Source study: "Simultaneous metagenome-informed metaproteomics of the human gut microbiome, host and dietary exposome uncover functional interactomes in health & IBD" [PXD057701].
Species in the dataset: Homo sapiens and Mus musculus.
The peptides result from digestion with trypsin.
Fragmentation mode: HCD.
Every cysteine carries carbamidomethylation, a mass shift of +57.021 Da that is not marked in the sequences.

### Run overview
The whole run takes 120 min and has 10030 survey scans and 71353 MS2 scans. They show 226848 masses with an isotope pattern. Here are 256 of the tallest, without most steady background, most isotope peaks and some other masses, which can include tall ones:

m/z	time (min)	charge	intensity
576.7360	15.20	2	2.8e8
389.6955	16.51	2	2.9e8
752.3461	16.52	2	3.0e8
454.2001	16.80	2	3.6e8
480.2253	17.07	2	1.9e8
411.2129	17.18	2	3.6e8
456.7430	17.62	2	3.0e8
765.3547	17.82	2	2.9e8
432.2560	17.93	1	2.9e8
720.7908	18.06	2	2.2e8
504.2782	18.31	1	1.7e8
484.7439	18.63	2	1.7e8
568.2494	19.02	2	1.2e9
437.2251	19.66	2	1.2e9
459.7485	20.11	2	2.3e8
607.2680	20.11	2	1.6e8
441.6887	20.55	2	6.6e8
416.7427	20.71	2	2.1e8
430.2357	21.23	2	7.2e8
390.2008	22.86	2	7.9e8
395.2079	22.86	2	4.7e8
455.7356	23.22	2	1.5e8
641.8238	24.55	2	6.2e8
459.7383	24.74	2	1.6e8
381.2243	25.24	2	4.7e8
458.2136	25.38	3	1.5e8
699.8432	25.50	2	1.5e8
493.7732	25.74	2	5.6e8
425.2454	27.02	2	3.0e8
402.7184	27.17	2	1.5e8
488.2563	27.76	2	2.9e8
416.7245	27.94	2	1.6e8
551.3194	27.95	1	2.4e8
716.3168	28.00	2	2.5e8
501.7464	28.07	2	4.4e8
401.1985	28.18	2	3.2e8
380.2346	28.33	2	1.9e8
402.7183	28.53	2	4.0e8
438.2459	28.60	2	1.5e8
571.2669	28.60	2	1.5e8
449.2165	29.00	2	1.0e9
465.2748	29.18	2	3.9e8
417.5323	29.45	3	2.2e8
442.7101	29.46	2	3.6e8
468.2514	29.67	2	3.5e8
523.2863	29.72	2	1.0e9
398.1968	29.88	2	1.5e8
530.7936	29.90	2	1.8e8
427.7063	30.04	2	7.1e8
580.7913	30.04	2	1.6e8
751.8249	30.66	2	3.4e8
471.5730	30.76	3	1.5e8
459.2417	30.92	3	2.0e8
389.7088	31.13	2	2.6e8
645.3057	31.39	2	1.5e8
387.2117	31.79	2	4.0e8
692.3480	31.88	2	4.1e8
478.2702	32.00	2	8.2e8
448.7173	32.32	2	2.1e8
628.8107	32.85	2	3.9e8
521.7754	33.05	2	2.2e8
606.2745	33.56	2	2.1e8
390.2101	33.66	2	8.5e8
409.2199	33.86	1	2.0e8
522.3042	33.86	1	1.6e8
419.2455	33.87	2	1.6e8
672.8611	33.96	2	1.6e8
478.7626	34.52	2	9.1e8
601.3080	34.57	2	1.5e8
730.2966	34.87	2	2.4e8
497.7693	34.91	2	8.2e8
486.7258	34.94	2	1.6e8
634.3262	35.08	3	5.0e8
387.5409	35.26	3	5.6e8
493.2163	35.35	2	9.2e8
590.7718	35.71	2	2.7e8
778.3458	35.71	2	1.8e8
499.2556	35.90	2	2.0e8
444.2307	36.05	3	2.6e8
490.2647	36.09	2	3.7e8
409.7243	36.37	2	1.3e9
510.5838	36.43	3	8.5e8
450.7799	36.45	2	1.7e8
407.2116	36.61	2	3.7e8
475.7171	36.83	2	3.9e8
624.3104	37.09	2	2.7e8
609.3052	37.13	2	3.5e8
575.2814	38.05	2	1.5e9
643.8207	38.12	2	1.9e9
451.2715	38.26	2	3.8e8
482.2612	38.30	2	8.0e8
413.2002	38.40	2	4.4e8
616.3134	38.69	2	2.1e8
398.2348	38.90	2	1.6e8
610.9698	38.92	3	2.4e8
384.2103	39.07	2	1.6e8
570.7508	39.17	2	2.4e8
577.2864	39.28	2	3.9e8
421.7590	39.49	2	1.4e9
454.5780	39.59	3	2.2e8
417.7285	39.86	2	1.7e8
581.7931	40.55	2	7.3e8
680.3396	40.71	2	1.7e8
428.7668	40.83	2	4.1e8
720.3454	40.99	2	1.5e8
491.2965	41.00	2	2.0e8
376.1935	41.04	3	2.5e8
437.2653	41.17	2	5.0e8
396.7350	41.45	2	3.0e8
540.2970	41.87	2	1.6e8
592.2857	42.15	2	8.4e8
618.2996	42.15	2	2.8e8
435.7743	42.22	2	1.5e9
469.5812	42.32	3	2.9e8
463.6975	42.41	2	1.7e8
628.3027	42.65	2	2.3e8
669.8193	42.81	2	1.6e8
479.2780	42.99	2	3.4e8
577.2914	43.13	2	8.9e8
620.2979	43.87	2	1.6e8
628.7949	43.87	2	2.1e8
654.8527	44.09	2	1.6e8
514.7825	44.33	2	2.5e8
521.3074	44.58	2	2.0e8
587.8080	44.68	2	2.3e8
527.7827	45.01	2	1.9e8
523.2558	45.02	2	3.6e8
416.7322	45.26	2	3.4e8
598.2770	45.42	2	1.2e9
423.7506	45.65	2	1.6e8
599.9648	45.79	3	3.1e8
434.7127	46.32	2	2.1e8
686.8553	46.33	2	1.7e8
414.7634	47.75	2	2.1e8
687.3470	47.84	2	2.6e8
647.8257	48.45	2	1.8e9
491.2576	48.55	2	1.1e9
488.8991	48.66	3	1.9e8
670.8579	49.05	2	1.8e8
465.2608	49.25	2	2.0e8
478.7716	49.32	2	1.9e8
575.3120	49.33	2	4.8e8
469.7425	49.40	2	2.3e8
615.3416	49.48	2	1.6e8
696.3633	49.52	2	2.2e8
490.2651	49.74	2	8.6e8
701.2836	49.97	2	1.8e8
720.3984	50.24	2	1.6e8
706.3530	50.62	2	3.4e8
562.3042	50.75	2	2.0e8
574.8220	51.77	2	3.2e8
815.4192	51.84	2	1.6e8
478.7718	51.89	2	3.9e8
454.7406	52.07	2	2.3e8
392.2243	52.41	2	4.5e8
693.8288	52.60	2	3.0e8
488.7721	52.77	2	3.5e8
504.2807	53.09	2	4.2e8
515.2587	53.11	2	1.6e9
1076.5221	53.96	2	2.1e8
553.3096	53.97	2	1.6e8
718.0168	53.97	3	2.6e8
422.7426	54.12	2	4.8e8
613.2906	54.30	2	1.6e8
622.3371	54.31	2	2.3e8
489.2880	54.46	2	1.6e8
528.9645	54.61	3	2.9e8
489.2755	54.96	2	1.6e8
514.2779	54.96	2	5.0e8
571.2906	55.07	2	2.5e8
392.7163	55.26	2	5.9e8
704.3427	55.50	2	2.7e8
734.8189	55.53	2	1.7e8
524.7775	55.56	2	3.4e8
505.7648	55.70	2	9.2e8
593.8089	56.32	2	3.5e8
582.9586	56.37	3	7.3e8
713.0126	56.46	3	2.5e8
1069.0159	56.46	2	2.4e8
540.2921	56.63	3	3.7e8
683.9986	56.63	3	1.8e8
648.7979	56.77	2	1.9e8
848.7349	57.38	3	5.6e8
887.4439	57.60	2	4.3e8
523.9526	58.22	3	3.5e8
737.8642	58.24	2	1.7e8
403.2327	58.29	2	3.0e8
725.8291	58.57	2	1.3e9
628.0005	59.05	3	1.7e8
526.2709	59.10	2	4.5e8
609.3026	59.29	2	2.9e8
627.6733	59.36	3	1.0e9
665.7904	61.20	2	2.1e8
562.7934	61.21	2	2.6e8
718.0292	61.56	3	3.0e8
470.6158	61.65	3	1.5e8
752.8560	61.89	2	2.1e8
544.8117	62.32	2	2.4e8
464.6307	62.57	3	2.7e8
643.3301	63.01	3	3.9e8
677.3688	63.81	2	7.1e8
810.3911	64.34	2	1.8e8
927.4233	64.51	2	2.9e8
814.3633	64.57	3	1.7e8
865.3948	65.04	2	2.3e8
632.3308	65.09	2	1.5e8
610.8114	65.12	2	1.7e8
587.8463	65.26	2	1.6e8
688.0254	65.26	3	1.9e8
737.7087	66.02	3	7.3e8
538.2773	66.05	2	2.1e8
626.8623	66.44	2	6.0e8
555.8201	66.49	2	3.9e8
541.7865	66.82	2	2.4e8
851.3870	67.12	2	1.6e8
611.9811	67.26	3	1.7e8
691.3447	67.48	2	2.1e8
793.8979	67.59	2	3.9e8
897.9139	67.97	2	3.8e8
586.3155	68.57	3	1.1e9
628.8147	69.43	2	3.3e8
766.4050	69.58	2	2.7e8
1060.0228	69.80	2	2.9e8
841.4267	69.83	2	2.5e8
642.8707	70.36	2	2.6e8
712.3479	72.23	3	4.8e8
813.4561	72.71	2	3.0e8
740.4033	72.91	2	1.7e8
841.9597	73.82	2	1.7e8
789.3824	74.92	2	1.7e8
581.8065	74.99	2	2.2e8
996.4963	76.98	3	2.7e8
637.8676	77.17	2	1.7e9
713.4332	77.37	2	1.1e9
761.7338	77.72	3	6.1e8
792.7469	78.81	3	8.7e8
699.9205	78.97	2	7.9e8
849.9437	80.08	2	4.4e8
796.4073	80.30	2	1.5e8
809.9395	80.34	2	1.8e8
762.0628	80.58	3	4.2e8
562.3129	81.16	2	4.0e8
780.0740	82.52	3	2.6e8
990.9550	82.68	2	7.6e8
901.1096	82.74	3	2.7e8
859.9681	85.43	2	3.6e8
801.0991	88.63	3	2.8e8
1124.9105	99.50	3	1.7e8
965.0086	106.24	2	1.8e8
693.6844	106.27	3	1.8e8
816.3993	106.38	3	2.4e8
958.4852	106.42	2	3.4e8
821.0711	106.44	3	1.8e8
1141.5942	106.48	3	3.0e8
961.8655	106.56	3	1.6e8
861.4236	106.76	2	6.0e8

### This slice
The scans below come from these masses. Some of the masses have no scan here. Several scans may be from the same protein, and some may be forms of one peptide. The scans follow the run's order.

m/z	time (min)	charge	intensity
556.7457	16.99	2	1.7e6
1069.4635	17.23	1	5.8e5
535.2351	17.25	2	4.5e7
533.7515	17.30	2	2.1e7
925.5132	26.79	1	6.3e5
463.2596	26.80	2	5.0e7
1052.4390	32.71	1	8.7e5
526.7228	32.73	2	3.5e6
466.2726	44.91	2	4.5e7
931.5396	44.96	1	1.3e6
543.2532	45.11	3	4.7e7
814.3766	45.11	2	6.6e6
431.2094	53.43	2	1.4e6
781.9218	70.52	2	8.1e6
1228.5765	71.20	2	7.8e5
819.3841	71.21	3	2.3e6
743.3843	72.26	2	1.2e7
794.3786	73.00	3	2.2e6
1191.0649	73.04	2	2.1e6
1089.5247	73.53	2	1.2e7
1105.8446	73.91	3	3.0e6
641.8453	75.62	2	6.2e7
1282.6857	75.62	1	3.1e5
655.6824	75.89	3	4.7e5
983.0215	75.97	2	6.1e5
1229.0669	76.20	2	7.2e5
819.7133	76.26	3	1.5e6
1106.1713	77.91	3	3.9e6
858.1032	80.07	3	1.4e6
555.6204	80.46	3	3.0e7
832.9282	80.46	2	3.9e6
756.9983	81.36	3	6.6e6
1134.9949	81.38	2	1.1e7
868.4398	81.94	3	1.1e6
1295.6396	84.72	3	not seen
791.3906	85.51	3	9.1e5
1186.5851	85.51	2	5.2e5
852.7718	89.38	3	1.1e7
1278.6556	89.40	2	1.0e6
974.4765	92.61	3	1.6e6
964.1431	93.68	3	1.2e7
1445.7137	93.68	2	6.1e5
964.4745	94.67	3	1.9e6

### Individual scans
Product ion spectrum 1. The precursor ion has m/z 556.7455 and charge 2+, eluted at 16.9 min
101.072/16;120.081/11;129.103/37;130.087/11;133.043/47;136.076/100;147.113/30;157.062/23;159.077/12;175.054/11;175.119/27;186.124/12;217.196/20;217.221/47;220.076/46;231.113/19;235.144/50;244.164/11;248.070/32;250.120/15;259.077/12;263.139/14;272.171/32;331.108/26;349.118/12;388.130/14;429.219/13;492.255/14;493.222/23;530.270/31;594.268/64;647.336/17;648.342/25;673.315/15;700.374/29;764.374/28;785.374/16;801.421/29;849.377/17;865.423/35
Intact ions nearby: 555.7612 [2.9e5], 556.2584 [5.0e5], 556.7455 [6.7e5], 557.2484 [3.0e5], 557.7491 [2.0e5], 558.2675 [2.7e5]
Proposed sequence: CSTGITGM(+15.99)NR
Confidence: 0.99
Fragment ions:
a_1+	133.043
y_1+	175.119
a_2+	220.076
b_2+	248.070
b_3-H2O+	331.108
b_3+	349.118
b_4-H2O+	388.130
y_4-CH4SO+	429.219
y_4+	493.222
y_5-CH4SO+	530.270
y_5+	594.268
y_7-CH4SO+	700.374
y_7+	764.374
y_8-CH4SO+	801.421
y_8+	865.423

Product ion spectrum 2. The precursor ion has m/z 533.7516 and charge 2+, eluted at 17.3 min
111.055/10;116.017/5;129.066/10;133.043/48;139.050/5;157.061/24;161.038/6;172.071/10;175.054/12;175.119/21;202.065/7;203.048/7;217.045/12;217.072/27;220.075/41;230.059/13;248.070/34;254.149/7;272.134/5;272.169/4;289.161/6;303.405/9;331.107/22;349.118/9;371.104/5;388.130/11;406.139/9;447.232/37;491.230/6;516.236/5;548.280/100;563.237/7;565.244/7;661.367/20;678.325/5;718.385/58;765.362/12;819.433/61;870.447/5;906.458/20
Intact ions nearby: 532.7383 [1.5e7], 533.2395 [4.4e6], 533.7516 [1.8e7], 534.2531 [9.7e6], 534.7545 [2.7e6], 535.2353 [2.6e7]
Proposed sequence: CSTGITGTNR
Confidence: 0.99
Fragment ions:
a_1+	133.043
y_1+	175.119
a_2+	220.075
b_2-H2O+	230.059
b_2+	248.070
y_2-NH3+	272.134
y_2+	289.161
b_3-H2O+	331.107
b_3+	349.118
b_4-H2O+	388.130
b_4+	406.139
y_4+	447.232
y_5+	548.280
y_6+	661.367
y_7+	718.385
y_8+	819.433
y_9+	906.458

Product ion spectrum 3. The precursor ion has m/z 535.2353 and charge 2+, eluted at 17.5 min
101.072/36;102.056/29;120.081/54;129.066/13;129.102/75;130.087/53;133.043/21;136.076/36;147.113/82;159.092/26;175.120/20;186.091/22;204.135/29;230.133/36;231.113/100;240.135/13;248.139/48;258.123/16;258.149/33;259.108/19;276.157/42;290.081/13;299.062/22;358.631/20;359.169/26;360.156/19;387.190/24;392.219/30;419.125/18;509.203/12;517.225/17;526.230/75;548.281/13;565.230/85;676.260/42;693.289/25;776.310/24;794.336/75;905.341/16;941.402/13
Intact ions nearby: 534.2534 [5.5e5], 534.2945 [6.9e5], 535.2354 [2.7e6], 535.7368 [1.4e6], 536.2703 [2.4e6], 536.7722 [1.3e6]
Proposed sequence: QFTQCEEK
Confidence: 0.99
Fragment ions:
a_1+	101.072
imm(E)	102.056
imm(F)	120.081
y_1-H2O+	129.102
y_1-NH3+	130.087
imm(C(cam))	133.043
y_1+	147.113
a_2+	248.139
b_2-H2O+	258.123
b_2-NH3+	259.108
y_2+	276.157
internal-CE	290.081
b_3-H2O+	359.169
b_3-NH3+	360.156
y_3-H2O+	387.190
internal-CEE	419.125
prec-H2O++	526.230
y_4+	565.230
y_5-NH3+	676.260
y_5+	693.289
b_6-H2O+	776.310
y_6+	794.336
b_7-H2O+	905.341
y_7+	941.402

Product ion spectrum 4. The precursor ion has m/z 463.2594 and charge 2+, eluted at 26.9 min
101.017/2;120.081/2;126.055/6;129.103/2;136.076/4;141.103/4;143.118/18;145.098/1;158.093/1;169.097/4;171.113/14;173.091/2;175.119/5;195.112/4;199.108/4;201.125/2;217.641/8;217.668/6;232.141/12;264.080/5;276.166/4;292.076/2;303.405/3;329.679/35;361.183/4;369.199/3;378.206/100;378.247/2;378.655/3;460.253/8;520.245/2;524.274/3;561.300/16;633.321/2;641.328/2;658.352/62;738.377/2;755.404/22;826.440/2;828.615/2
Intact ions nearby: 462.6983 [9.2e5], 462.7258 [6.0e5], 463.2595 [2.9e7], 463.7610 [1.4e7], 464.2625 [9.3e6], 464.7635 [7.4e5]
Proposed sequence: VAPPTVEGR
Confidence: 0.99
Fragment ions:
internal-AP-CO	141.103
a_2+	143.118
y_1-NH3+	158.093
internal-AP	169.097
b_2+	171.113
y_1+	175.119
internal-PP	195.112
internal-PT	199.108
internal-TV	201.125
y_2+	232.141
y_6++	329.679
y_3+	361.183
y_7-H2O++	369.199
y_7++	378.206
y_4+	460.253
internal-PPTVE	524.274
y_5+	561.300
y_6-NH3+	641.328
y_6+	658.352
y_7-NH3+	738.377
y_7+	755.404
y_8+	826.440

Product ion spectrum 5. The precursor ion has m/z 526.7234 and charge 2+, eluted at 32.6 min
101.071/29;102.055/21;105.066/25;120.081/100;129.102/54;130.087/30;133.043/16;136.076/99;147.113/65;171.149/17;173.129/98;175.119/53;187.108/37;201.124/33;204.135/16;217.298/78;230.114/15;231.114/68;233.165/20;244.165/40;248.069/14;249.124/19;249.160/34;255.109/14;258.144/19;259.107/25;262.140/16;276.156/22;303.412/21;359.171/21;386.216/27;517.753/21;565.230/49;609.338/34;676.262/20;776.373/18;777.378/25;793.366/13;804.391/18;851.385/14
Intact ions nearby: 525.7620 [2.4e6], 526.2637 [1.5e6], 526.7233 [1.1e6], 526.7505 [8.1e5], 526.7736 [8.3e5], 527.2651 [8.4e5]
Against scan 3, this peptide measures about 17.02 Da lighter. The peaks in common include scan 3's y_1+, y_2+ and y_4+.
Proposed sequence: (-17.03)-QFTQCEEK
Confidence: 0.99
Fragment ions:
imm(Q)	101.071
imm(E)	102.055
imm(F)	120.081
y_1-H2O+	129.102
y_1-NH3+	130.087
imm(C(cam))	133.043
y_1+	147.113
a_2+	231.114
y_2-H2O+	258.144
b_2+	259.107
y_2+	276.156
y_4+	565.230
y_5-NH3+	676.262

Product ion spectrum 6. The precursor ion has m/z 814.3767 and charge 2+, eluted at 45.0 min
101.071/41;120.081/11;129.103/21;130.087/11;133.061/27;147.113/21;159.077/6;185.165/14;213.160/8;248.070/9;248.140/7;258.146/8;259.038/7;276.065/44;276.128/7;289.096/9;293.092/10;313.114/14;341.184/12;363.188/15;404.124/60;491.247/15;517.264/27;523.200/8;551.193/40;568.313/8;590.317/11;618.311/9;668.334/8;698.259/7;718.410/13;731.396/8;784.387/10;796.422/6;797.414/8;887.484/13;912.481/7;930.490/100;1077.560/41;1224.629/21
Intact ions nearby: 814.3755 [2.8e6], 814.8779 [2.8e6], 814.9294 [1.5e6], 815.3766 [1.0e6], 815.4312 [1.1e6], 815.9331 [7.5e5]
Proposed sequence: DCQFFPDKVQSEK
Confidence: 0.99
Fragment ions:
imm(Q)	101.071
imm(F)	120.081
y_1-H2O+	129.103
y_1-NH3+	130.087
y_1+	147.113
a_2+	248.070
y_2-H2O+	258.146
b_2+	276.065
internal-CQ	289.096
internal-PDK	341.184
y_3+	363.188
b_3+	404.124
y_4+	491.247
a_4+	523.200
b_4+	551.193
internal-PDKVQ	568.313
y_5+	590.317
y_11-NH3++	668.334
b_5+	698.259
y_6+	718.410
y_8-H2O+	912.481
y_8+	930.490
y_9+	1077.560
y_10+	1224.629

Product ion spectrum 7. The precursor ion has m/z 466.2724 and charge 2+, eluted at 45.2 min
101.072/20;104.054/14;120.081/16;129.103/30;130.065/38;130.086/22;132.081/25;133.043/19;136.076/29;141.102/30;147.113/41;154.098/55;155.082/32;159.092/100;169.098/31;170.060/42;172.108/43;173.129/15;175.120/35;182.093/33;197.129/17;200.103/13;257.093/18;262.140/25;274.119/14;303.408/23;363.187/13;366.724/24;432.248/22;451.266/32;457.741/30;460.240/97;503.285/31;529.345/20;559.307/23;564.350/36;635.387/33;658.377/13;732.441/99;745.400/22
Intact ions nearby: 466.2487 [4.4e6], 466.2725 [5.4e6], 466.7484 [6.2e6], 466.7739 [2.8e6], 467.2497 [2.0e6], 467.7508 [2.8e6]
Proposed sequence: QAPAIYLR
Confidence: 0.99
Fragment ions:
a_1+	101.072
imm(Y)	136.076
a_2+	172.108
y_1+	175.120
b_2-H2O+	182.093
b_2+	200.103
y_6++	366.724
y_3+	451.266
y_4+	564.350
y_5+	635.387
y_6+	732.441

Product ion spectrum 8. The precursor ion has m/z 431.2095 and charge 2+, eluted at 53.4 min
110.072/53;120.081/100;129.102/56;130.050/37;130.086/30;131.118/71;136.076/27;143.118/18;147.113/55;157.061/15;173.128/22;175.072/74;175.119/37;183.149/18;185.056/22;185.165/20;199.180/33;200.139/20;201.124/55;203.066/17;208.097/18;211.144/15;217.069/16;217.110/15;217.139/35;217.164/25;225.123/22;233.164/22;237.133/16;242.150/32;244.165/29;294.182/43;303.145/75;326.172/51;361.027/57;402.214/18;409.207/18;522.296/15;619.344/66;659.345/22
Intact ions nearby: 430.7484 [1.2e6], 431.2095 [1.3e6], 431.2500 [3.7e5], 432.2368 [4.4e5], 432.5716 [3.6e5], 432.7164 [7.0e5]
Proposed sequence: DSGSIVHF
Confidence: 0.40
Also possible: something unlisted (0.60)
Fragment ions:
imm(H)	110.072
imm(F)	120.081
a_2+	175.072
b_2-H2O+	185.056
b_2+	203.066
y_2+	303.145
y_3+	402.214
y_6+	659.345

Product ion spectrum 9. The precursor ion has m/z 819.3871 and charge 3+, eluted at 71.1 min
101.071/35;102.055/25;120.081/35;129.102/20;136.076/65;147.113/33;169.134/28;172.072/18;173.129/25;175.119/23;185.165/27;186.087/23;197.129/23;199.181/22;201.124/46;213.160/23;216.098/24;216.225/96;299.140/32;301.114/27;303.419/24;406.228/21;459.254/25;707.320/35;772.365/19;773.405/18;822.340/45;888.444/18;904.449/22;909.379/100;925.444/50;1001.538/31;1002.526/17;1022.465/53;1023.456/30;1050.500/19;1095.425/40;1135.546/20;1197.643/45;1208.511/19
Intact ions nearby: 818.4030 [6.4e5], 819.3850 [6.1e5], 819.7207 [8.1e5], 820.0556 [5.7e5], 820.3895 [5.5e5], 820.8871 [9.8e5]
Proposed sequence: NGEYQTDGTEILLLSDGEDSTAK
Confidence: 0.99
Fragment ions:
imm(Q)	101.071
imm(E)	102.055
y_1-H2O+	129.102
imm(Y)	136.076
y_1+	147.113
b_2+	172.072
y_2-NH3+	201.124
b_3+	301.114
y_4+	406.228
y_7+	707.320
y_8+	822.340
y_9+	909.379
y_10+	1022.465
b_10+	1095.425
y_11+	1135.546
b_11+	1208.511

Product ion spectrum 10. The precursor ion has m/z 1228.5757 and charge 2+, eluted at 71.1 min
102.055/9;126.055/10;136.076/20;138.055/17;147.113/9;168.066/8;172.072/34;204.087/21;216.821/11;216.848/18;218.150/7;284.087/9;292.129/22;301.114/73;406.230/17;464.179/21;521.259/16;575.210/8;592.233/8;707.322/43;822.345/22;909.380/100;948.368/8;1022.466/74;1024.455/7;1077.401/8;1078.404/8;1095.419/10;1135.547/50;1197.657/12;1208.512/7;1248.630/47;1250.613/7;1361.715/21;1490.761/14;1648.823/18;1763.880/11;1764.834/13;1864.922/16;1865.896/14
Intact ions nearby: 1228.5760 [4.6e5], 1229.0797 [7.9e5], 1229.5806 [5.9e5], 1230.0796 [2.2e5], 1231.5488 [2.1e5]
The same neutral mass as scan 9, at another charge and at about the same time. Recurring here: that scan's b_11+, y_1+, y_4+, y_7+, y_8+, y_9+, y_10+ and y_11+.
Proposed sequence: NGEYQTDGTEILLLSDGEDSTAK
Confidence: 0.99
Fragment ions:
imm(E)	102.055
imm(Y)	136.076
y_1+	147.113
b_2+	172.072
y_2+	218.150
b_3-NH3+	284.087
internal-YQ	292.129
b_3+	301.114
y_4+	406.230
b_4+	464.179
y_5+	521.259
b_5-NH3+	575.210
b_5+	592.233
y_7+	707.322
y_8+	822.345
y_9+	909.380
b_9-H2O+	948.368
y_10+	1022.466
b_10-H2O+	1077.401
b_10-NH3+	1078.404
b_10+	1095.419
y_11+	1135.547
b_11+	1208.512
y_12+	1248.630
y_13+	1361.715
y_14+	1490.761
y_16+	1648.823
y_18+	1864.922

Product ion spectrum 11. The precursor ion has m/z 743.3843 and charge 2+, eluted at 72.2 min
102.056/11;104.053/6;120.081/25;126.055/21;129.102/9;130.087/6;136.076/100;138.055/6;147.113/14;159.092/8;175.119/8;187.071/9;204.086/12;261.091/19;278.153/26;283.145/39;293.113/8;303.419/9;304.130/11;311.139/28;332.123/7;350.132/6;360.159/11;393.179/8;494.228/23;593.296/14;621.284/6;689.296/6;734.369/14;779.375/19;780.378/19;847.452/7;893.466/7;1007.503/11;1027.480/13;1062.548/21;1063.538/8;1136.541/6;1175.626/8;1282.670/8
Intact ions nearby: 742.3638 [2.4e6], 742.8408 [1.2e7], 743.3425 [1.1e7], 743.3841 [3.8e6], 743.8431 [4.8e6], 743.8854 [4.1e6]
Proposed sequence: YFLSQIIEN(+203.08)R
Confidence: 0.90
Fragment ions:
imm(E)	102.056
imm(F)	120.081
imm(Y)	136.076
y_1+	175.119
a_2+	283.145
b_2+	311.139
y_3+	621.284
y_4+	734.369
y_5+	847.452
y_7+	1062.548
y_8+	1175.626

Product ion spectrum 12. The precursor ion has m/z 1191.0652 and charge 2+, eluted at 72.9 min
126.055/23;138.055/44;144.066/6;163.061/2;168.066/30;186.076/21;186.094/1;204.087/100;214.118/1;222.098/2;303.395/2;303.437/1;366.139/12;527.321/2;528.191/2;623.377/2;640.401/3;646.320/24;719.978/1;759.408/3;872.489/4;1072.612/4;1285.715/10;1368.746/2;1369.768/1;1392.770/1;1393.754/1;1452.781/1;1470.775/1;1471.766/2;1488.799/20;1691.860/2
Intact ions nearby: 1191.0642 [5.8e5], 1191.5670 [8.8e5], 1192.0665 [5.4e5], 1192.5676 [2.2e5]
Proposed sequence: N(+1095.40)VSILIPESWK
Confidence: 0.90
Fragment ions:
oxonium HexNAc fragment	138.055
oxonium HexNAc fragment	144.066
oxonium HexNAc-2H2O	168.066
oxonium HexNAc-H2O	186.076
oxonium HexNAc	204.087
b_2+	214.118
oxonium HexHexNAc	366.139
b_5+	527.321
oxonium Hex2HexNAc	528.191
b_6-NH3+	623.377
b_6+	640.401
y_5+	646.320
y_6+	759.408
y_7+	872.489
y_9+	1072.612
Y0+	1285.715
Y1+	1488.799
Y2+	1691.860

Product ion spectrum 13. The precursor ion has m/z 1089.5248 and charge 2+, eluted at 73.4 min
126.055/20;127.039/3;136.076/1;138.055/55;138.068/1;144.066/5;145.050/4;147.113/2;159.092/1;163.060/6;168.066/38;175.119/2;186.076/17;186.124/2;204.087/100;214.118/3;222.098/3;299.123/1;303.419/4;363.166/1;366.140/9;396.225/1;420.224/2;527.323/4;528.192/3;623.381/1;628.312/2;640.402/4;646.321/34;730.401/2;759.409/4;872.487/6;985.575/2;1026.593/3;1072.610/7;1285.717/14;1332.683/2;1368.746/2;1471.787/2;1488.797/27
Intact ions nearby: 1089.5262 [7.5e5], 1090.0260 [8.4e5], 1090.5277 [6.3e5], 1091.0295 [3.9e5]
Proposed sequence: N(+892.32)VSILIPESWK
Confidence: 0.90
Fragment ions:
oxonium HexNAc fragment	138.055
oxonium HexNAc fragment	144.066
y_1+	147.113
imm(W)	159.092
oxonium HexNAc-2H2O	168.066
oxonium HexNAc-H2O	186.076
a_2+	186.124
oxonium HexNAc	204.087
b_2+	214.118
oxonium HexHexNAc	366.140
b_4-H2O+	396.225
y_3+	420.224
b_5+	527.323
oxonium Hex2HexNAc	528.192
b_6-NH3+	623.381
y_5-H2O+	628.312
b_6+	640.402
y_5+	646.321
y_6+	759.409
y_7+	872.487
y_8+	985.575
y_9+	1072.610
Y0+	1285.717
Y1+	1488.797

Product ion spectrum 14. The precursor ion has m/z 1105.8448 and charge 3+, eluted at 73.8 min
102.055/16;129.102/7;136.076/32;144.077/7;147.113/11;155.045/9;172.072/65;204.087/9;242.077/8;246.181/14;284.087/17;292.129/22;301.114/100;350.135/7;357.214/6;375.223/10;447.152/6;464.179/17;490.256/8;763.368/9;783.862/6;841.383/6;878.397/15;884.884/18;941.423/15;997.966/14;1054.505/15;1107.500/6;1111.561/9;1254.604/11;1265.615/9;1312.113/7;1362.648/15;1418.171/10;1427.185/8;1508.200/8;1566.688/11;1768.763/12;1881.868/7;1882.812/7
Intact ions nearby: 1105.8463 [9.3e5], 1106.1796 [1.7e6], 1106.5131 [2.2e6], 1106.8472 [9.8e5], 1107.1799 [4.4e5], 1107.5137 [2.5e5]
Relative to scan 9, this peptide measures about 859.37 Da heavier. Recurring here: scan 9's b_2+, b_3+ and y_1+. Moved by the same mass: that scan's y_4+ to 1265.615 (y_11+ here), y_7+ to 1566.688 (y_14+ here), y_9+ to 1768.763 (y_16+ here), y_10+ to 1881.868 (y_17+ here).
Proposed sequence: NGEYQTDGTEILLLSDGEDSTAKDCIDEVK
Confidence: 0.99
Fragment ions:
imm(E)	102.055
y_1-H2O+	129.102
imm(Y)	136.076
a_2+	144.077
y_1+	147.113
b_2-NH3+	155.045
b_2+	172.072
y_2+	246.181
b_3-NH3+	284.087
internal-YQ	292.129
b_3+	301.114
internal-GEY	350.135
y_3-H2O+	357.214
y_3+	375.223
b_4-NH3+	447.152
b_4+	464.179
y_4+	490.256
y_6+	763.368
y_14++	783.862
y_7+	878.397
y_16++	884.884
y_17++	941.423
y_18++	997.966
y_19++	1054.505
y_23++	1254.604
y_11+	1265.615
y_24++	1312.113
y_25++	1362.648
y_26-NH3++	1418.171
y_27++	1508.200
y_14+	1566.688
y_16+	1768.763
y_17+	1881.868

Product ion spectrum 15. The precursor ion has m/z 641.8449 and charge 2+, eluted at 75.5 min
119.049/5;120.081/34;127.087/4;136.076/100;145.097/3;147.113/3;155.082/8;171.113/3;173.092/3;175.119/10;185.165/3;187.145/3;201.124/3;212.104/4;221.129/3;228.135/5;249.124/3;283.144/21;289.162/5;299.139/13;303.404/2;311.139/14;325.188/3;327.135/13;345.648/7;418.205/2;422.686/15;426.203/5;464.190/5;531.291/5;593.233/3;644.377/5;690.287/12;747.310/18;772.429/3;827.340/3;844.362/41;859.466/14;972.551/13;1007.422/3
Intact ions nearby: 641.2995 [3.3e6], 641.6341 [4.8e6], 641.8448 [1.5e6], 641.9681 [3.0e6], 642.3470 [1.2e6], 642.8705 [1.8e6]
Relative to scan 11, the neutral mass is about 203.08 Da lighter. The peaks in common include that scan's b_2+ and y_1+. Moved by the same mass: that scan's y_3+ to 418.205, y_4+ to 531.291, y_5+ to 644.377, y_7+ to 859.466, y_8+ to 972.551.
Proposed sequence: YFLSQIIENR
Confidence: 0.99
Fragment ions:
imm(F)	120.081
imm(Y)	136.076
y_1+	175.119
internal-LS	201.124
a_2+	283.144
y_2+	289.162
b_2+	311.139
y_3+	418.205
y_4+	531.291
y_5+	644.377
y_6+	772.429
y_7+	859.466
y_8+	972.551
Probable co-eluting peptide: YYVLGATFYPGPECER, 3+, precursor 641.30. Ions: b_2+ 327.135, b_3+ 426.203, y_3+ 464.190, y_4+ 593.233, y_5+ 690.287, y_6+ 747.310, y_7+ 844.362, y_8+ 1007.422

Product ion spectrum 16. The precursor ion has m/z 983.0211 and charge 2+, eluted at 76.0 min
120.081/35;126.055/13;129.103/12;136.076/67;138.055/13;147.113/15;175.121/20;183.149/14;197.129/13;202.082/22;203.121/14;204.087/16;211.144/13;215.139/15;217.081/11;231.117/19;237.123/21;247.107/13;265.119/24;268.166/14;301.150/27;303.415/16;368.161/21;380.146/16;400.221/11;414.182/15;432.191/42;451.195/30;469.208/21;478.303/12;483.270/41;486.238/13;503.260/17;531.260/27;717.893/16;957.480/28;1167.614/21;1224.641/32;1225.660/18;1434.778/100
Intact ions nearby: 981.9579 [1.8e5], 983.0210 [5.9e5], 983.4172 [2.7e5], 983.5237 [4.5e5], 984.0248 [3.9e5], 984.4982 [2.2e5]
Proposed sequence: VMSNVPIGPLPDVYPPNR
Confidence: 0.90
Fragment ions:
imm(Y)	136.076
y_1+	175.121
internal-PI-CO	183.149
internal-VP	197.129
internal-SN	202.082
a_2+	203.121
internal-PI	211.144
b_2+	231.117
internal-PIG	268.166
internal-SNV	301.150
b_4-H2O+	414.182
b_4+	432.191
internal-PIGPL	478.303
y_4+	483.270
b_5+	531.260
y_13++	717.893
y_8+	957.480
y_10+	1167.614
y_11+	1224.641
y_13+	1434.778

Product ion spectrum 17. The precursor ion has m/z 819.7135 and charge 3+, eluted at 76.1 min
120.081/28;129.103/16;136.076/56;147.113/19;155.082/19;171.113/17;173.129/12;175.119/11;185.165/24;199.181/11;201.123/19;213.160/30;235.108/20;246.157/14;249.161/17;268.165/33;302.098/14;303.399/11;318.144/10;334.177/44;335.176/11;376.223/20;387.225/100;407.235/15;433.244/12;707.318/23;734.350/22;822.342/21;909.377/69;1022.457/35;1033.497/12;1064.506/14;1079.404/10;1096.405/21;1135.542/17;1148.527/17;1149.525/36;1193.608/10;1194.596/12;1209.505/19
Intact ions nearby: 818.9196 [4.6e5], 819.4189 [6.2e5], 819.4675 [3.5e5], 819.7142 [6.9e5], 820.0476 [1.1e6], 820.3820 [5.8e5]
Against scan 9, this peptide measures about 0.98 Da heavier. The peaks in common include that scan's y_1+, y_7+, y_8+, y_9+, y_10+ and y_11+. Moved by the same mass: scan 9's b_3+ to 302.098, b_10+ to 1096.405, b_11+ to 1209.505.
Proposed sequence: N(+0.98)GEYQTDGTEILLLSDGEDSTAK
Confidence: 0.85
Also possible: something unlisted (0.15)
Fragment ions:
y_1-H2O+	129.103
imm(Y)	136.076
y_1+	147.113
y_2-NH3+	201.123
b_3+	302.098
y_7+	707.318
y_8+	822.342
y_9+	909.377
y_10+	1022.457
b_10+	1096.405
y_11+	1135.542
b_11+	1209.505

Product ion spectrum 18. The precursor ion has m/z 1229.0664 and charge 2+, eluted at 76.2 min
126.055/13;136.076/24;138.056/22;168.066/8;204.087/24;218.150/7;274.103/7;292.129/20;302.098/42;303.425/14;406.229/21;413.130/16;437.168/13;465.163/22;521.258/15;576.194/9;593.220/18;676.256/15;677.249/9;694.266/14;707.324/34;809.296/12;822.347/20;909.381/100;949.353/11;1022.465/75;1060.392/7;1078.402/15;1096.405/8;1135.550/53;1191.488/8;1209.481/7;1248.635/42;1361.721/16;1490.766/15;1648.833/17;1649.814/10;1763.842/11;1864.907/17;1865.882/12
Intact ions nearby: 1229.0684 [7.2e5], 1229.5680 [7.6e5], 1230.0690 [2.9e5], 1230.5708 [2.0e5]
The same neutral mass as scan 17, at another charge and at about the same time. Recurring here: that scan's b_3+, b_10+, b_11+, y_7+, y_8+, y_9+, y_10+ and y_11+.
Proposed sequence: N(+0.98)GEYQTDGTEILLLSDGEDSTAK
Confidence: 0.98
Fragment ions:
imm(Y)	136.076
y_2+	218.150
a_3+	274.103
internal-YQ	292.129
b_3+	302.098
y_4+	406.229
a_4+	437.168
b_4+	465.163
y_5+	521.258
b_5-NH3+	576.194
b_5+	593.220
b_6-H2O+	676.256
b_6-NH3+	677.249
b_6+	694.266
y_7+	707.324
b_7+	809.296
y_8+	822.347
y_9+	909.381
b_9-H2O+	949.353
y_10+	1022.465
b_10-H2O+	1078.402
b_10+	1096.405
y_11+	1135.550
b_11-H2O+	1191.488
b_11+	1209.481
y_12+	1248.635
y_13+	1361.721
y_14+	1490.766
y_16+	1648.833
y_17+	1763.842
y_18+	1864.907

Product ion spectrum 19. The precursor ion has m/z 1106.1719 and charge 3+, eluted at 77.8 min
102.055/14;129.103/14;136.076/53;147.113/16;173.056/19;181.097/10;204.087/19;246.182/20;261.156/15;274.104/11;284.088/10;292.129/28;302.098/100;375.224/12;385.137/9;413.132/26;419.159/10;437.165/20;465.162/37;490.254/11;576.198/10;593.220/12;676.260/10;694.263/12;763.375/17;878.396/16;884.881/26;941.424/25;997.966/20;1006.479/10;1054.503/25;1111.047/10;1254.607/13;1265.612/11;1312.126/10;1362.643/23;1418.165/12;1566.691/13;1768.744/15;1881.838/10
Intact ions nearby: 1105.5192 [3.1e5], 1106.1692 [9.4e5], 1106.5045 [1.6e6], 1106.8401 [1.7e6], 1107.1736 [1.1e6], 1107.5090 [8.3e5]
Compared with scan 14, the neutral mass is about 0.98 Da heavier. The peaks in common include that scan's y_16++, y_17+, y_17++, y_18++, y_19++, y_23++, y_24++ and y_25++. Moved by the same mass: scan 14's b_2+ to 173.056, b_3+ to 302.098, b_4+ to 465.162.
Proposed sequence: N(+0.98)GEYQTDGTEILLLSDGEDSTAKDCIDEVK
Confidence: 0.98
Fragment ions:
imm(E)	102.055
y_1-H2O+	129.103
imm(Y)	136.076
y_1+	147.113
b_2+	173.056
y_2+	246.182
a_3+	274.104
b_3-H2O+	284.088
internal-YQ	292.129
b_3+	302.098
y_3+	375.224
a_4+	437.165
b_4+	465.162
y_4+	490.254
b_5-NH3+	576.198
b_5+	593.220
b_6-H2O+	676.260
b_6+	694.263
y_6+	763.375
y_7+	878.396
y_16++	884.881
y_17++	941.424
y_18++	997.966
y_8+	1006.479
y_19++	1054.503
y_20++	1111.047
y_23++	1254.607
y_11+	1265.612
y_24++	1312.126
y_25++	1362.643
y_26-NH3++	1418.165
y_14+	1566.691
y_16+	1768.744
y_17+	1881.838

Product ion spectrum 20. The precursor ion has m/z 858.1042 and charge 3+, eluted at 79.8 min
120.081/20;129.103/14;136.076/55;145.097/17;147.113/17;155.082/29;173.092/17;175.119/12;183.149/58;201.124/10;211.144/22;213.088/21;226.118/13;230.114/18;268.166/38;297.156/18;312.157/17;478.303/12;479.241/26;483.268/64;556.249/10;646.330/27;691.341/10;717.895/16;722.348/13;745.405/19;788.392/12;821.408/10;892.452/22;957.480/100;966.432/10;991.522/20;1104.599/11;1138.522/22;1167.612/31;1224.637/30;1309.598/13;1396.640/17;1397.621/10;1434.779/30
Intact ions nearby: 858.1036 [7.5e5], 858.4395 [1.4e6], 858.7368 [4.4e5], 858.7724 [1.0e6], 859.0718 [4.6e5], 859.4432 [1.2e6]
Against scan 16, the neutral mass is about 607.26 Da heavier. The peaks in common include scan 16's y_1+, y_4+, y_8+, y_10+, y_11+, y_13+ and y_13++. Shifted by that mass: that scan's b_5+ to 1138.522 (b_12+ here).
Proposed sequence: TASGGAFVM(+15.99)SNVPIGPLPDVYPPNR
Confidence: 0.90
Fragment ions:
imm(F)	120.081
imm(Y)	136.076
a_2+	145.097
b_2-H2O+	155.082
b_2+	173.092
y_1+	175.119
internal-PI-CO	183.149
internal-PI	211.144
internal-PD	213.088
internal-PIG	268.166
internal-PDV	312.157
internal-PIGPL	478.303
y_8++	479.241
y_4+	483.268
y_5+	646.330
b_8+	691.341
y_13++	717.895
y_6+	745.405
y_8+	957.480
b_12+	1138.522
y_10+	1167.612
y_11+	1224.637
y_13+	1434.779

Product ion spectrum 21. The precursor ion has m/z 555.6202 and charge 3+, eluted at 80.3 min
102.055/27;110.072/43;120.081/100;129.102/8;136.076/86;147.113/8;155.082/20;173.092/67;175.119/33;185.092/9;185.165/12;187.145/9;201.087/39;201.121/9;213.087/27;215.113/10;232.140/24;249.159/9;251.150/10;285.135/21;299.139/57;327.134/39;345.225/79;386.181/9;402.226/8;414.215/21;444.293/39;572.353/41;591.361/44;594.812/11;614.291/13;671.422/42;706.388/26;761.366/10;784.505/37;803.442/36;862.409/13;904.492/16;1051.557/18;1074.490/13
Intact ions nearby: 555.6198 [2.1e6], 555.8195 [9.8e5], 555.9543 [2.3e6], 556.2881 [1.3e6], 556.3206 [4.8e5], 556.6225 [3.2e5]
Proposed sequence: AEYIHFTPDFVLGR
Confidence: 0.99
Fragment ions:
imm(E)	102.055
imm(H)	110.072
imm(F)	120.081
imm(Y)	136.076
a_2+	173.092
y_1+	175.119
internal-PD-CO	185.092
b_2+	201.087
internal-PD	213.087
y_2-NH3+	215.113
y_2+	232.140
internal-IH	251.150
internal-HF	285.135
y_3+	345.225
internal-HFT	386.181
y_7++	402.226
internal-YIH	414.215
y_4+	444.293
y_5+	591.361
y_10++	594.812
b_5+	614.291
y_6+	706.388
b_6+	761.366
y_7+	803.442
b_7+	862.409
y_8+	904.492
y_9+	1051.557
b_9+	1074.490

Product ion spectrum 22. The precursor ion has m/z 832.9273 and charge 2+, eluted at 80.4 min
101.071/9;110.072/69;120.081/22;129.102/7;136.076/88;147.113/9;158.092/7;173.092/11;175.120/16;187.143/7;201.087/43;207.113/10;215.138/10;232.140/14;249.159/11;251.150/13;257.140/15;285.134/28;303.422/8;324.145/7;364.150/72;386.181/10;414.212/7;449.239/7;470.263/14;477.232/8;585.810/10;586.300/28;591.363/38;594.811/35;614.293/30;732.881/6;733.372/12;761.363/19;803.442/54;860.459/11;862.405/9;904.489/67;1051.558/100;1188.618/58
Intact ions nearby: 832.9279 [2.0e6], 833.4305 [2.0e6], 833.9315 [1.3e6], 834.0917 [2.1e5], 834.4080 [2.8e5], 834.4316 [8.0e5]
The same neutral mass as scan 21, at another charge and at about the same time. Shared peaks include scan 21's b_7+, y_1+, y_2+, y_5+, y_7+, y_8+, y_9+ and y_10++.
Proposed sequence: AEYIHFTPDFVLGR
Confidence: 0.99
Fragment ions:
imm(H)	110.072
imm(F)	120.081
imm(Y)	136.076
y_1-NH3+	158.092
a_2+	173.092
y_1+	175.120
b_2+	201.087
y_2+	232.140
internal-IH	251.150
internal-HF-CO	257.140
internal-HF	285.134
b_3+	364.150
internal-HFT	386.181
internal-YIH	414.212
a_4+	449.239
b_4+	477.232
y_10-H2O++	585.810
y_10-NH3++	586.300
y_5+	591.363
y_10++	594.811
b_5+	614.293
y_12++	732.881
a_6+	733.372
b_6+	761.363
y_7+	803.442
b_7+	862.405
y_8+	904.489
y_9+	1051.558
y_10+	1188.618

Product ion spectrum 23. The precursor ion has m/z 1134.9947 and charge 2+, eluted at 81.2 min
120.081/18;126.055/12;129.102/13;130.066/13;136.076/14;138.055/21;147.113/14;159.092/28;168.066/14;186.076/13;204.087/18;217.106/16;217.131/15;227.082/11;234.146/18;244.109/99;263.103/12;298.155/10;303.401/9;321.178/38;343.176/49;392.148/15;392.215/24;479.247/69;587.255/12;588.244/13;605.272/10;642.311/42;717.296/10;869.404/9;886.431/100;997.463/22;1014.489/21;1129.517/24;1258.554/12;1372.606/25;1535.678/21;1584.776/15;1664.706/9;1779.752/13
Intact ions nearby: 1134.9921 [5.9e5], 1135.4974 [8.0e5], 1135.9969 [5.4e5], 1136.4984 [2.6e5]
Proposed sequence: WGVFDEYNEDQPFYSASSK
Confidence: 0.99
Fragment ions:
imm(F)	120.081
y_1-H2O+	129.102
imm(Y)	136.076
y_1+	147.113
imm(W)	159.092
y_2+	234.146
b_2+	244.109
internal-FD	263.103
y_3+	321.178
b_3+	343.176
internal-FDE	392.148
y_4+	392.215
y_5+	479.247
b_5+	605.272
y_6+	642.311
y_8-NH3+	869.404
y_8+	886.431
y_9-NH3+	997.463
y_9+	1014.489
y_10+	1129.517
y_11+	1258.554
y_12+	1372.606
y_13+	1535.678
y_14+	1664.706
y_15+	1779.752

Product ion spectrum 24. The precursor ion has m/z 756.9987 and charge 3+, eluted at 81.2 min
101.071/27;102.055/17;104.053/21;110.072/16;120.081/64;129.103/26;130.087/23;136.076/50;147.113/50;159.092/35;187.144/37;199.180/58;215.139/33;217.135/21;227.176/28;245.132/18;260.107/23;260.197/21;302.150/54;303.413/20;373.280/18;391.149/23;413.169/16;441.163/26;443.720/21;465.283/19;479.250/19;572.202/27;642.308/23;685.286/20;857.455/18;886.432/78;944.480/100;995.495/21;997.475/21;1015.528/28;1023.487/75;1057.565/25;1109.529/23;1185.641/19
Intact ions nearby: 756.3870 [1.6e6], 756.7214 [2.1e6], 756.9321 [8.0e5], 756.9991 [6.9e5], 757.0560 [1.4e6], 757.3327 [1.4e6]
The same neutral mass as scan 23, in a different charge state and at about the same time. Shared peaks include scan 23's y_1+, y_5+, y_6+ and y_8+.
Proposed sequence: WGVFDEYNEDQPFYSASSK
Confidence: 0.60
Also possible: something unlisted (0.40)
Fragment ions:
imm(Q)	101.071
imm(E)	102.055
imm(F)	120.081
y_1-H2O+	129.103
y_1-NH3+	130.087
imm(Y)	136.076
y_1+	147.113
imm(W)	159.092
y_8++	443.720
y_5+	479.250
y_6+	642.308
y_8+	886.432

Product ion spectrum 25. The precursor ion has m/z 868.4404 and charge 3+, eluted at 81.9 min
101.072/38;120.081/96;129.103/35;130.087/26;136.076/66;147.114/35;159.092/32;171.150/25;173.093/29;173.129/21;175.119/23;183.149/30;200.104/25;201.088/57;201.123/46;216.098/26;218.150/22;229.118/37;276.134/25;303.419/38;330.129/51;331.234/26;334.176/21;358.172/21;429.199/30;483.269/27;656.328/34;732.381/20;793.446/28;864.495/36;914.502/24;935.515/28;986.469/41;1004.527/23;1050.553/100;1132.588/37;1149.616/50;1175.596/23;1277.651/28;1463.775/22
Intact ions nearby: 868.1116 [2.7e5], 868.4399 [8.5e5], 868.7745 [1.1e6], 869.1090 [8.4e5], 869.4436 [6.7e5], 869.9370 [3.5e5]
Proposed sequence: TASGGAFVM(+15.99)SNVPIGPLPDQYPPNR picked at isotope +2
Confidence: 0.60
Also possible: something unlisted (0.40)
Fragment ions:
imm(Q)	101.072
imm(F)	120.081
imm(Y)	136.076
b_2+	173.093
y_1+	175.119
internal-ASG	216.098
internal-GAF	276.134
y_4+	483.269
y_13++	732.381
y_8+	986.469
y_13+	1463.775

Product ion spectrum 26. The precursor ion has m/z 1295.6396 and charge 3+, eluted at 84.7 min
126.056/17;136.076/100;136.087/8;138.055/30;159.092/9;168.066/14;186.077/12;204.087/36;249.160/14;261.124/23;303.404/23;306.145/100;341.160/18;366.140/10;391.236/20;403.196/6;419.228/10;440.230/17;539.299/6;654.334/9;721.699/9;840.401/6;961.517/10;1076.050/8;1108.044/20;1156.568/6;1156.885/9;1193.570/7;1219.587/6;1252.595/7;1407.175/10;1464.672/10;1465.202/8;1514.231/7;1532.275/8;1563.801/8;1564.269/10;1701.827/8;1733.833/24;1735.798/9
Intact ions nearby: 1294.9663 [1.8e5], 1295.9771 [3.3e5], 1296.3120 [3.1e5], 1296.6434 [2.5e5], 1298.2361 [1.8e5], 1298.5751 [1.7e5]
Proposed sequence: AAYIPGWVVDGEIQGNPPRPEM(+15.99)TEATQPVLENFSR
Confidence: 0.55
Also possible: something unlisted (0.45)
Fragment ions:
imm(Y)	136.076
imm(W)	159.092
b_3+	306.145
internal-PGW	341.160
a_4+	391.236
b_4+	419.228
internal-PGWV	440.230
internal-PGWVV	539.299
y_8+	961.517
y_19-CH4SO++	1076.050
y_19++	1108.044
y_20-NH3++	1156.568
y_21++	1193.570
y_25++	1407.175
y_26++	1464.672
y_27++	1514.231
y_31-CH4SO++	1701.827
y_31++	1733.833

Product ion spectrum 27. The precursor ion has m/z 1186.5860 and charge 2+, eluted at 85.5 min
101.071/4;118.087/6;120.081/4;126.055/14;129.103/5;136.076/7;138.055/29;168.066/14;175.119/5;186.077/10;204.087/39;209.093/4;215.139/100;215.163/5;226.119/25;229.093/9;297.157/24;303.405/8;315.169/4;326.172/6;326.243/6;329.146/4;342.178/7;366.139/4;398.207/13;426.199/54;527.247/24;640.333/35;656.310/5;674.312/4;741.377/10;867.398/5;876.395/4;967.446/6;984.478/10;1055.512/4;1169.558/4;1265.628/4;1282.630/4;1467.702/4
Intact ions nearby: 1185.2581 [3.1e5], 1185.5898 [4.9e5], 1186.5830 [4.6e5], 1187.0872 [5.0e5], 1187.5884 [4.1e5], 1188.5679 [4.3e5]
Proposed sequence: NNLSSGPSNIAQVAMFTPQAEPV
Confidence: 0.90
Fragment ions:
imm(Q)	101.071
y_1+	118.087
imm(F)	120.081
y_2+	215.139
b_2+	229.093
internal-PQA	297.157
internal-NLS	315.169
y_3-H2O+	326.172
internal-QAE	329.146
b_3+	342.178
internal-PQAE	426.199
y_6+	640.333
y_7+	741.377
b_10-NH3+	967.446
b_10+	984.478
b_11+	1055.512
b_13-NH3+	1265.628
b_13+	1282.630
b_15-NH3+	1467.702

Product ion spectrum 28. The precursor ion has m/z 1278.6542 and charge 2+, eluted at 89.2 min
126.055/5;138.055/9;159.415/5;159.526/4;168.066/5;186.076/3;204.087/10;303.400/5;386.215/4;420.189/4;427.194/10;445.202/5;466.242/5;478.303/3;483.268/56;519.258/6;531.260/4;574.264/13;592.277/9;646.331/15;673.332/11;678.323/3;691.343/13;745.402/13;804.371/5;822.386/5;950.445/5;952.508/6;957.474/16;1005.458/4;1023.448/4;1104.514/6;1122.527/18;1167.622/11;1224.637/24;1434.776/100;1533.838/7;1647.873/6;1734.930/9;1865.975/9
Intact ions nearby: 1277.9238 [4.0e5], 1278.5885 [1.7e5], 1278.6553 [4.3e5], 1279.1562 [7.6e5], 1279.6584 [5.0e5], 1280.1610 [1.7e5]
Against scan 20, this peptide measures about 16.00 Da lighter. Recurring here: scan 20's b_8+, y_4+, y_5+, y_6+, y_8+, y_10+, y_11+ and y_13+. Moved by the same mass: that scan's b_12+ to 1122.527.
Proposed sequence: TASGGAFVMSNVPIGPLPDVYPPNR
Confidence: 0.99
Fragment ions:
y_3+	386.215
b_6-H2O+	427.194
b_6+	445.202
y_4-NH3+	466.242
internal-PIGPL	478.303
y_4+	483.268
b_7-H2O+	574.264
b_7+	592.277
y_5+	646.331
b_8-H2O+	673.332
b_8+	691.343
y_6+	745.402
b_9-H2O+	804.371
b_9+	822.386
y_8+	957.474
b_11-H2O+	1005.458
b_11+	1023.448
b_12-H2O+	1104.514
b_12+	1122.527
y_10+	1167.622
y_11+	1224.637
y_13+	1434.776
y_14+	1533.838
y_15+	1647.873
y_16+	1734.930
y_17+	1865.975

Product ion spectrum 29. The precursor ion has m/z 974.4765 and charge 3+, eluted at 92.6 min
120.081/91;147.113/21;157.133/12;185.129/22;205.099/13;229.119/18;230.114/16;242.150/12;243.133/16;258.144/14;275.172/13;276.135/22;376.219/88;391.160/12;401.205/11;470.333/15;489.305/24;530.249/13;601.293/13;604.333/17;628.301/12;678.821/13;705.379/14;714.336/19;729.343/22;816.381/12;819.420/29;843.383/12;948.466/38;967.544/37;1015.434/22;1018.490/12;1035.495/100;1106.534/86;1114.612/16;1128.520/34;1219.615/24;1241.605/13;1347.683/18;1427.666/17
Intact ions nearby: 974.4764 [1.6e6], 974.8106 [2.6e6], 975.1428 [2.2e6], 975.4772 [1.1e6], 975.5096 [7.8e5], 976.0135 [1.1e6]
Proposed sequence: LATDEAQNN(+0.98)GLIDAFGALASENTDITQK
Confidence: 0.95
Fragment ions:
imm(F)	120.081
y_1+	147.113
a_2+	157.133
b_2+	185.129
internal-FG	205.099
internal-ID	229.119
internal-TQ	230.114
internal-GAL	242.150
y_2-NH3+	258.144
y_2+	275.172
internal-AFG	276.135
y_3+	376.219
internal-DAFG	391.160
b_4+	401.205
y_4+	489.305
b_5+	530.249
y_5+	604.333
y_6+	705.379
b_7+	729.343
y_7+	819.420
b_8+	843.383
y_8+	948.466
b_10+	1015.434
y_9+	1035.495
y_10+	1106.534
b_11+	1128.520
y_11+	1219.615
b_12+	1241.605
y_13+	1347.683
b_14+	1427.666

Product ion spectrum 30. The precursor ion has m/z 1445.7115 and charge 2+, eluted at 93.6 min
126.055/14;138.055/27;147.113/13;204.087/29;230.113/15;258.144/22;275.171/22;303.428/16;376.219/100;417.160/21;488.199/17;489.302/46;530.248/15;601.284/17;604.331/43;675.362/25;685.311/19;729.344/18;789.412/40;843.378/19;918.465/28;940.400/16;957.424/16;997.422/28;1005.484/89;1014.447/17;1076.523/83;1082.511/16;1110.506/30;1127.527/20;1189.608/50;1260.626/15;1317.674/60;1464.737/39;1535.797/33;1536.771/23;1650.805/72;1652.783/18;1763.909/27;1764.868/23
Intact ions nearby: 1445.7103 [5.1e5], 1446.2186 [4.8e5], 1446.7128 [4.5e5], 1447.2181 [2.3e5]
Proposed sequence: LATDEAQNNGLIDAFGALASENADITQK
Confidence: 0.99
Fragment ions:
y_1+	147.113
internal-TQ	230.113
y_2-NH3+	258.144
y_2+	275.171
y_3+	376.219
internal-ATDE	417.160
y_4+	489.302
b_5+	530.248
b_6+	601.284
y_5+	604.331
y_6+	675.362
b_7+	729.344
y_7+	789.412
b_8+	843.378
y_8+	918.465
b_9-NH3+	940.400
b_9+	957.424
b_10-NH3+	997.422
y_9+	1005.484
b_10+	1014.447
y_10+	1076.523
b_11-NH3+	1110.506
b_11+	1127.527
y_11+	1189.608
y_12+	1260.626
y_13+	1317.674
y_14+	1464.737
y_15+	1535.797
y_16+	1650.805
y_17+	1763.909

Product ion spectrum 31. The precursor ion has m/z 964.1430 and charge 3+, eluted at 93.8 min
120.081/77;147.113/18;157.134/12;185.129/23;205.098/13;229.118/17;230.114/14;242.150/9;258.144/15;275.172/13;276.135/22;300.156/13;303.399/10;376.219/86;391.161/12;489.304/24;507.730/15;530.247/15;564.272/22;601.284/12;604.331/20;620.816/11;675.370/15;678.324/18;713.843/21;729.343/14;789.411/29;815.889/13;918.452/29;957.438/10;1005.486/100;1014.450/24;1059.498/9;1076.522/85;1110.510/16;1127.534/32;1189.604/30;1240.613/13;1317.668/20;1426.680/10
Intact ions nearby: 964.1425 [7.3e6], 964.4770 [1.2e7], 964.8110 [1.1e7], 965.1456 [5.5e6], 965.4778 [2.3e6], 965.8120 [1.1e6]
Same neutral mass as scan 30, in a different charge state and at about the same time. The peaks in common include scan 30's y_5+, y_6+, y_7+, y_8+, y_9+, y_10+, y_11+ and y_13+.
Proposed sequence: LATDEAQNNGLIDAFGALASENADITQK
Confidence: 0.99
Fragment ions:
imm(F)	120.081
y_1+	147.113
a_2+	157.134
b_2+	185.129
internal-FG	205.098
internal-ID	229.118
internal-TQ	230.114
internal-GAL	242.150
y_2-NH3+	258.144
y_2+	275.172
internal-AFG	276.135
internal-IDA	300.156
y_3+	376.219
internal-DAFG	391.161
y_4+	489.304
b_5+	530.247
b_6+	601.284
y_5+	604.331
y_6+	675.370
b_7+	729.343
y_7+	789.411
y_8+	918.452
y_9+	1005.486
b_10+	1014.450
y_10-NH3+	1059.498
y_10+	1076.522
b_11-NH3+	1110.510
b_11+	1127.534
y_11+	1189.604
b_12+	1240.613
y_13+	1317.668
b_14+	1426.680

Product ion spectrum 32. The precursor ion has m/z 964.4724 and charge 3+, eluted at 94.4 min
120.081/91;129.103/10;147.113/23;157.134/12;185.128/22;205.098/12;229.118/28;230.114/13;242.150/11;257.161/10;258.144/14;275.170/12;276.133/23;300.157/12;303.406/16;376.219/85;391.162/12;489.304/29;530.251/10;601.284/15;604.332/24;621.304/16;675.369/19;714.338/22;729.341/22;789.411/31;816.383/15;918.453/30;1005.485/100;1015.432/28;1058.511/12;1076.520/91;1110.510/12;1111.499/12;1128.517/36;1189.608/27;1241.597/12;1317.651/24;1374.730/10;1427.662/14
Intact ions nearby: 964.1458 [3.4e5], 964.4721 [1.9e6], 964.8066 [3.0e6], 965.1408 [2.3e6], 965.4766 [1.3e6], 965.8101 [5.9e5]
Against scan 30, this peptide measures about 0.99 Da heavier. Recurring here: scan 30's y_4+, y_5+, y_6+, y_7+, y_8+, y_9+, y_10+ and y_11+. Shifted by that mass: scan 30's b_10+ to 1015.432, b_11+ to 1128.517.
Proposed sequence: LATDEAQNN(+0.98)GLIDAFGALASENADITQK
Confidence: 0.80
Also possible: LATDEAQN(+0.98)NGLIDAFGALASENADITQK (0.15)
The site of the modification is ambiguous.
Fragment ions for the leading candidate:
imm(F)	120.081
y_1-H2O+	129.103
y_1+	147.113
a_2+	157.134
b_2+	185.128
internal-FG	205.098
internal-ID	229.118
internal-TQ	230.114
internal-GAL	242.150
y_2-H2O+	257.161
y_2-NH3+	258.144
y_2+	275.170
internal-AFG	276.133
internal-IDA	300.157
y_3+	376.219
internal-DAFG	391.162
y_4+	489.304
b_5+	530.251
b_6+	601.284
y_5+	604.332
y_6+	675.369
b_7+	729.341
y_7+	789.411
y_8+	918.453
y_9+	1005.485
b_10+	1015.432
y_10-H2O+	1058.511
y_10+	1076.520
b_11-H2O+	1110.510
b_11-NH3+	1111.499
b_11+	1128.517
y_11+	1189.608
b_12+	1241.597
b_14+	1427.662

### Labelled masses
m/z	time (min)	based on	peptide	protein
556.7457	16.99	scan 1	CSTGITGM(+15.99)NR	a variant or close relative of Clca4a
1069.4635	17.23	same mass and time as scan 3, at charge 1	QFTQCEEK	Clca4a
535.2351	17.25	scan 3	QFTQCEEK	Clca4a
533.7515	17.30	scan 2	CSTGITGTNR	Clca4a
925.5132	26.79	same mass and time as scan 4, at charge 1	VAPPTVEGR	Clca4a
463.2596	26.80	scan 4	VAPPTVEGR	Clca4a
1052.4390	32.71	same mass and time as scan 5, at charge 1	(-17.03)-QFTQCEEK	Clca4a
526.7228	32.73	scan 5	(-17.03)-QFTQCEEK	Clca4a
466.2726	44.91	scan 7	QAPAIYLR	Clca4a
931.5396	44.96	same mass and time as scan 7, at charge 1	QAPAIYLR	Clca4a
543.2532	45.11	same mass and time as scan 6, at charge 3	DCQFFPDKVQSEK	Clca4a
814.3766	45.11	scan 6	DCQFFPDKVQSEK	Clca4a
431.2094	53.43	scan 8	DSGSIVHF (only a guess)	Clca4a, if the peptide is right
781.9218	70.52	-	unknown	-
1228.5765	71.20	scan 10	NGEYQTDGTEILLLSDGEDSTAK	Clca4a
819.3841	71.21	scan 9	NGEYQTDGTEILLLSDGEDSTAK	Clca4a
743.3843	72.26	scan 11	YFLSQIIEN(+203.08)R	Clca4a
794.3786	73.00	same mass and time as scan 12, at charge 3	N(+1095.40)VSILIPESWK	Clca4a
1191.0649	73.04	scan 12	N(+1095.40)VSILIPESWK	Clca4a
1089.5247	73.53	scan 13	N(+892.32)VSILIPESWK	Clca4a
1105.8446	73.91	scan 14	NGEYQTDGTEILLLSDGEDSTAKDCIDEVK	Clca4a
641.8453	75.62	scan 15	YFLSQIIENR	Clca4a
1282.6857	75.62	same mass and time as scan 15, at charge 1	YFLSQIIENR	Clca4a
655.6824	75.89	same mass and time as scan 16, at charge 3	VMSNVPIGPLPDVYPPNR	a variant or close relative of Clca4a
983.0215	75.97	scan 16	VMSNVPIGPLPDVYPPNR	a variant or close relative of Clca4a
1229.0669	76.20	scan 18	N(+0.98)GEYQTDGTEILLLSDGEDSTAK	Clca4a
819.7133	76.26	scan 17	N(+0.98)GEYQTDGTEILLLSDGEDSTAK	Clca4a
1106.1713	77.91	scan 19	N(+0.98)GEYQTDGTEILLLSDGEDSTAKDCIDEVK	Clca4a
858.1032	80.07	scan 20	TASGGAFVM(+15.99)SNVPIGPLPDVYPPNR	a variant or close relative of Clca4a
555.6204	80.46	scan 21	AEYIHFTPDFVLGR	Clca4a
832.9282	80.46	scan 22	AEYIHFTPDFVLGR	Clca4a
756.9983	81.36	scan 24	WGVFDEYNEDQPFYSASSK (uncertain)	Clca4a, if the peptide is right
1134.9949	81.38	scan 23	WGVFDEYNEDQPFYSASSK	Clca4a
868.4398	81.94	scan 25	TASGGAFVM(+15.99)SNVPIGPLPDQYPPNR picked at isotope +2 (uncertain)	a variant or close relative of Clca4a, if the peptide is right
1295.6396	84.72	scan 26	AAYIPGWVVDGEIQGNPPRPEM(+15.99)TEATQPVLENFSR (uncertain)	a variant or close relative of Clca4a, if the peptide is right
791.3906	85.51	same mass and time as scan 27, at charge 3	NNLSSGPSNIAQVAMFTPQAEPV	a variant or close relative of Clca4a
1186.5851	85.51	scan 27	NNLSSGPSNIAQVAMFTPQAEPV	a variant or close relative of Clca4a
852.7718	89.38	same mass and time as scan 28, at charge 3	TASGGAFVMSNVPIGPLPDVYPPNR	a variant or close relative of Clca4a
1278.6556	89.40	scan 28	TASGGAFVMSNVPIGPLPDVYPPNR	a variant or close relative of Clca4a
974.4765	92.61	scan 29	LATDEAQNN(+0.98)GLIDAFGALASENTDITQK	a variant or close relative of Clca4a
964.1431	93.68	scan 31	LATDEAQNNGLIDAFGALASENADITQK	Clca4a
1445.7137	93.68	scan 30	LATDEAQNNGLIDAFGALASENADITQK	Clca4a
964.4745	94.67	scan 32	LATDEAQNN(+0.98)GLIDAFGALASENADITQK (site uncertain)	Clca4a

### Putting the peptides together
- Scans 1, 2, 3, 4, 5, 6, 7, 9, 10, 11, 12, 13, 14, 15, 16, 17, 18, 19, 20, 21, 22, 23, 27, 28, 29, 30, 31 and 32: 17 peptides of Calcium-activated chloride channel regulator 4A (Clca4a, Q6Q473, Mus musculus) or of its close relatives. Scans 8, 24, 25 and 26 may belong here too.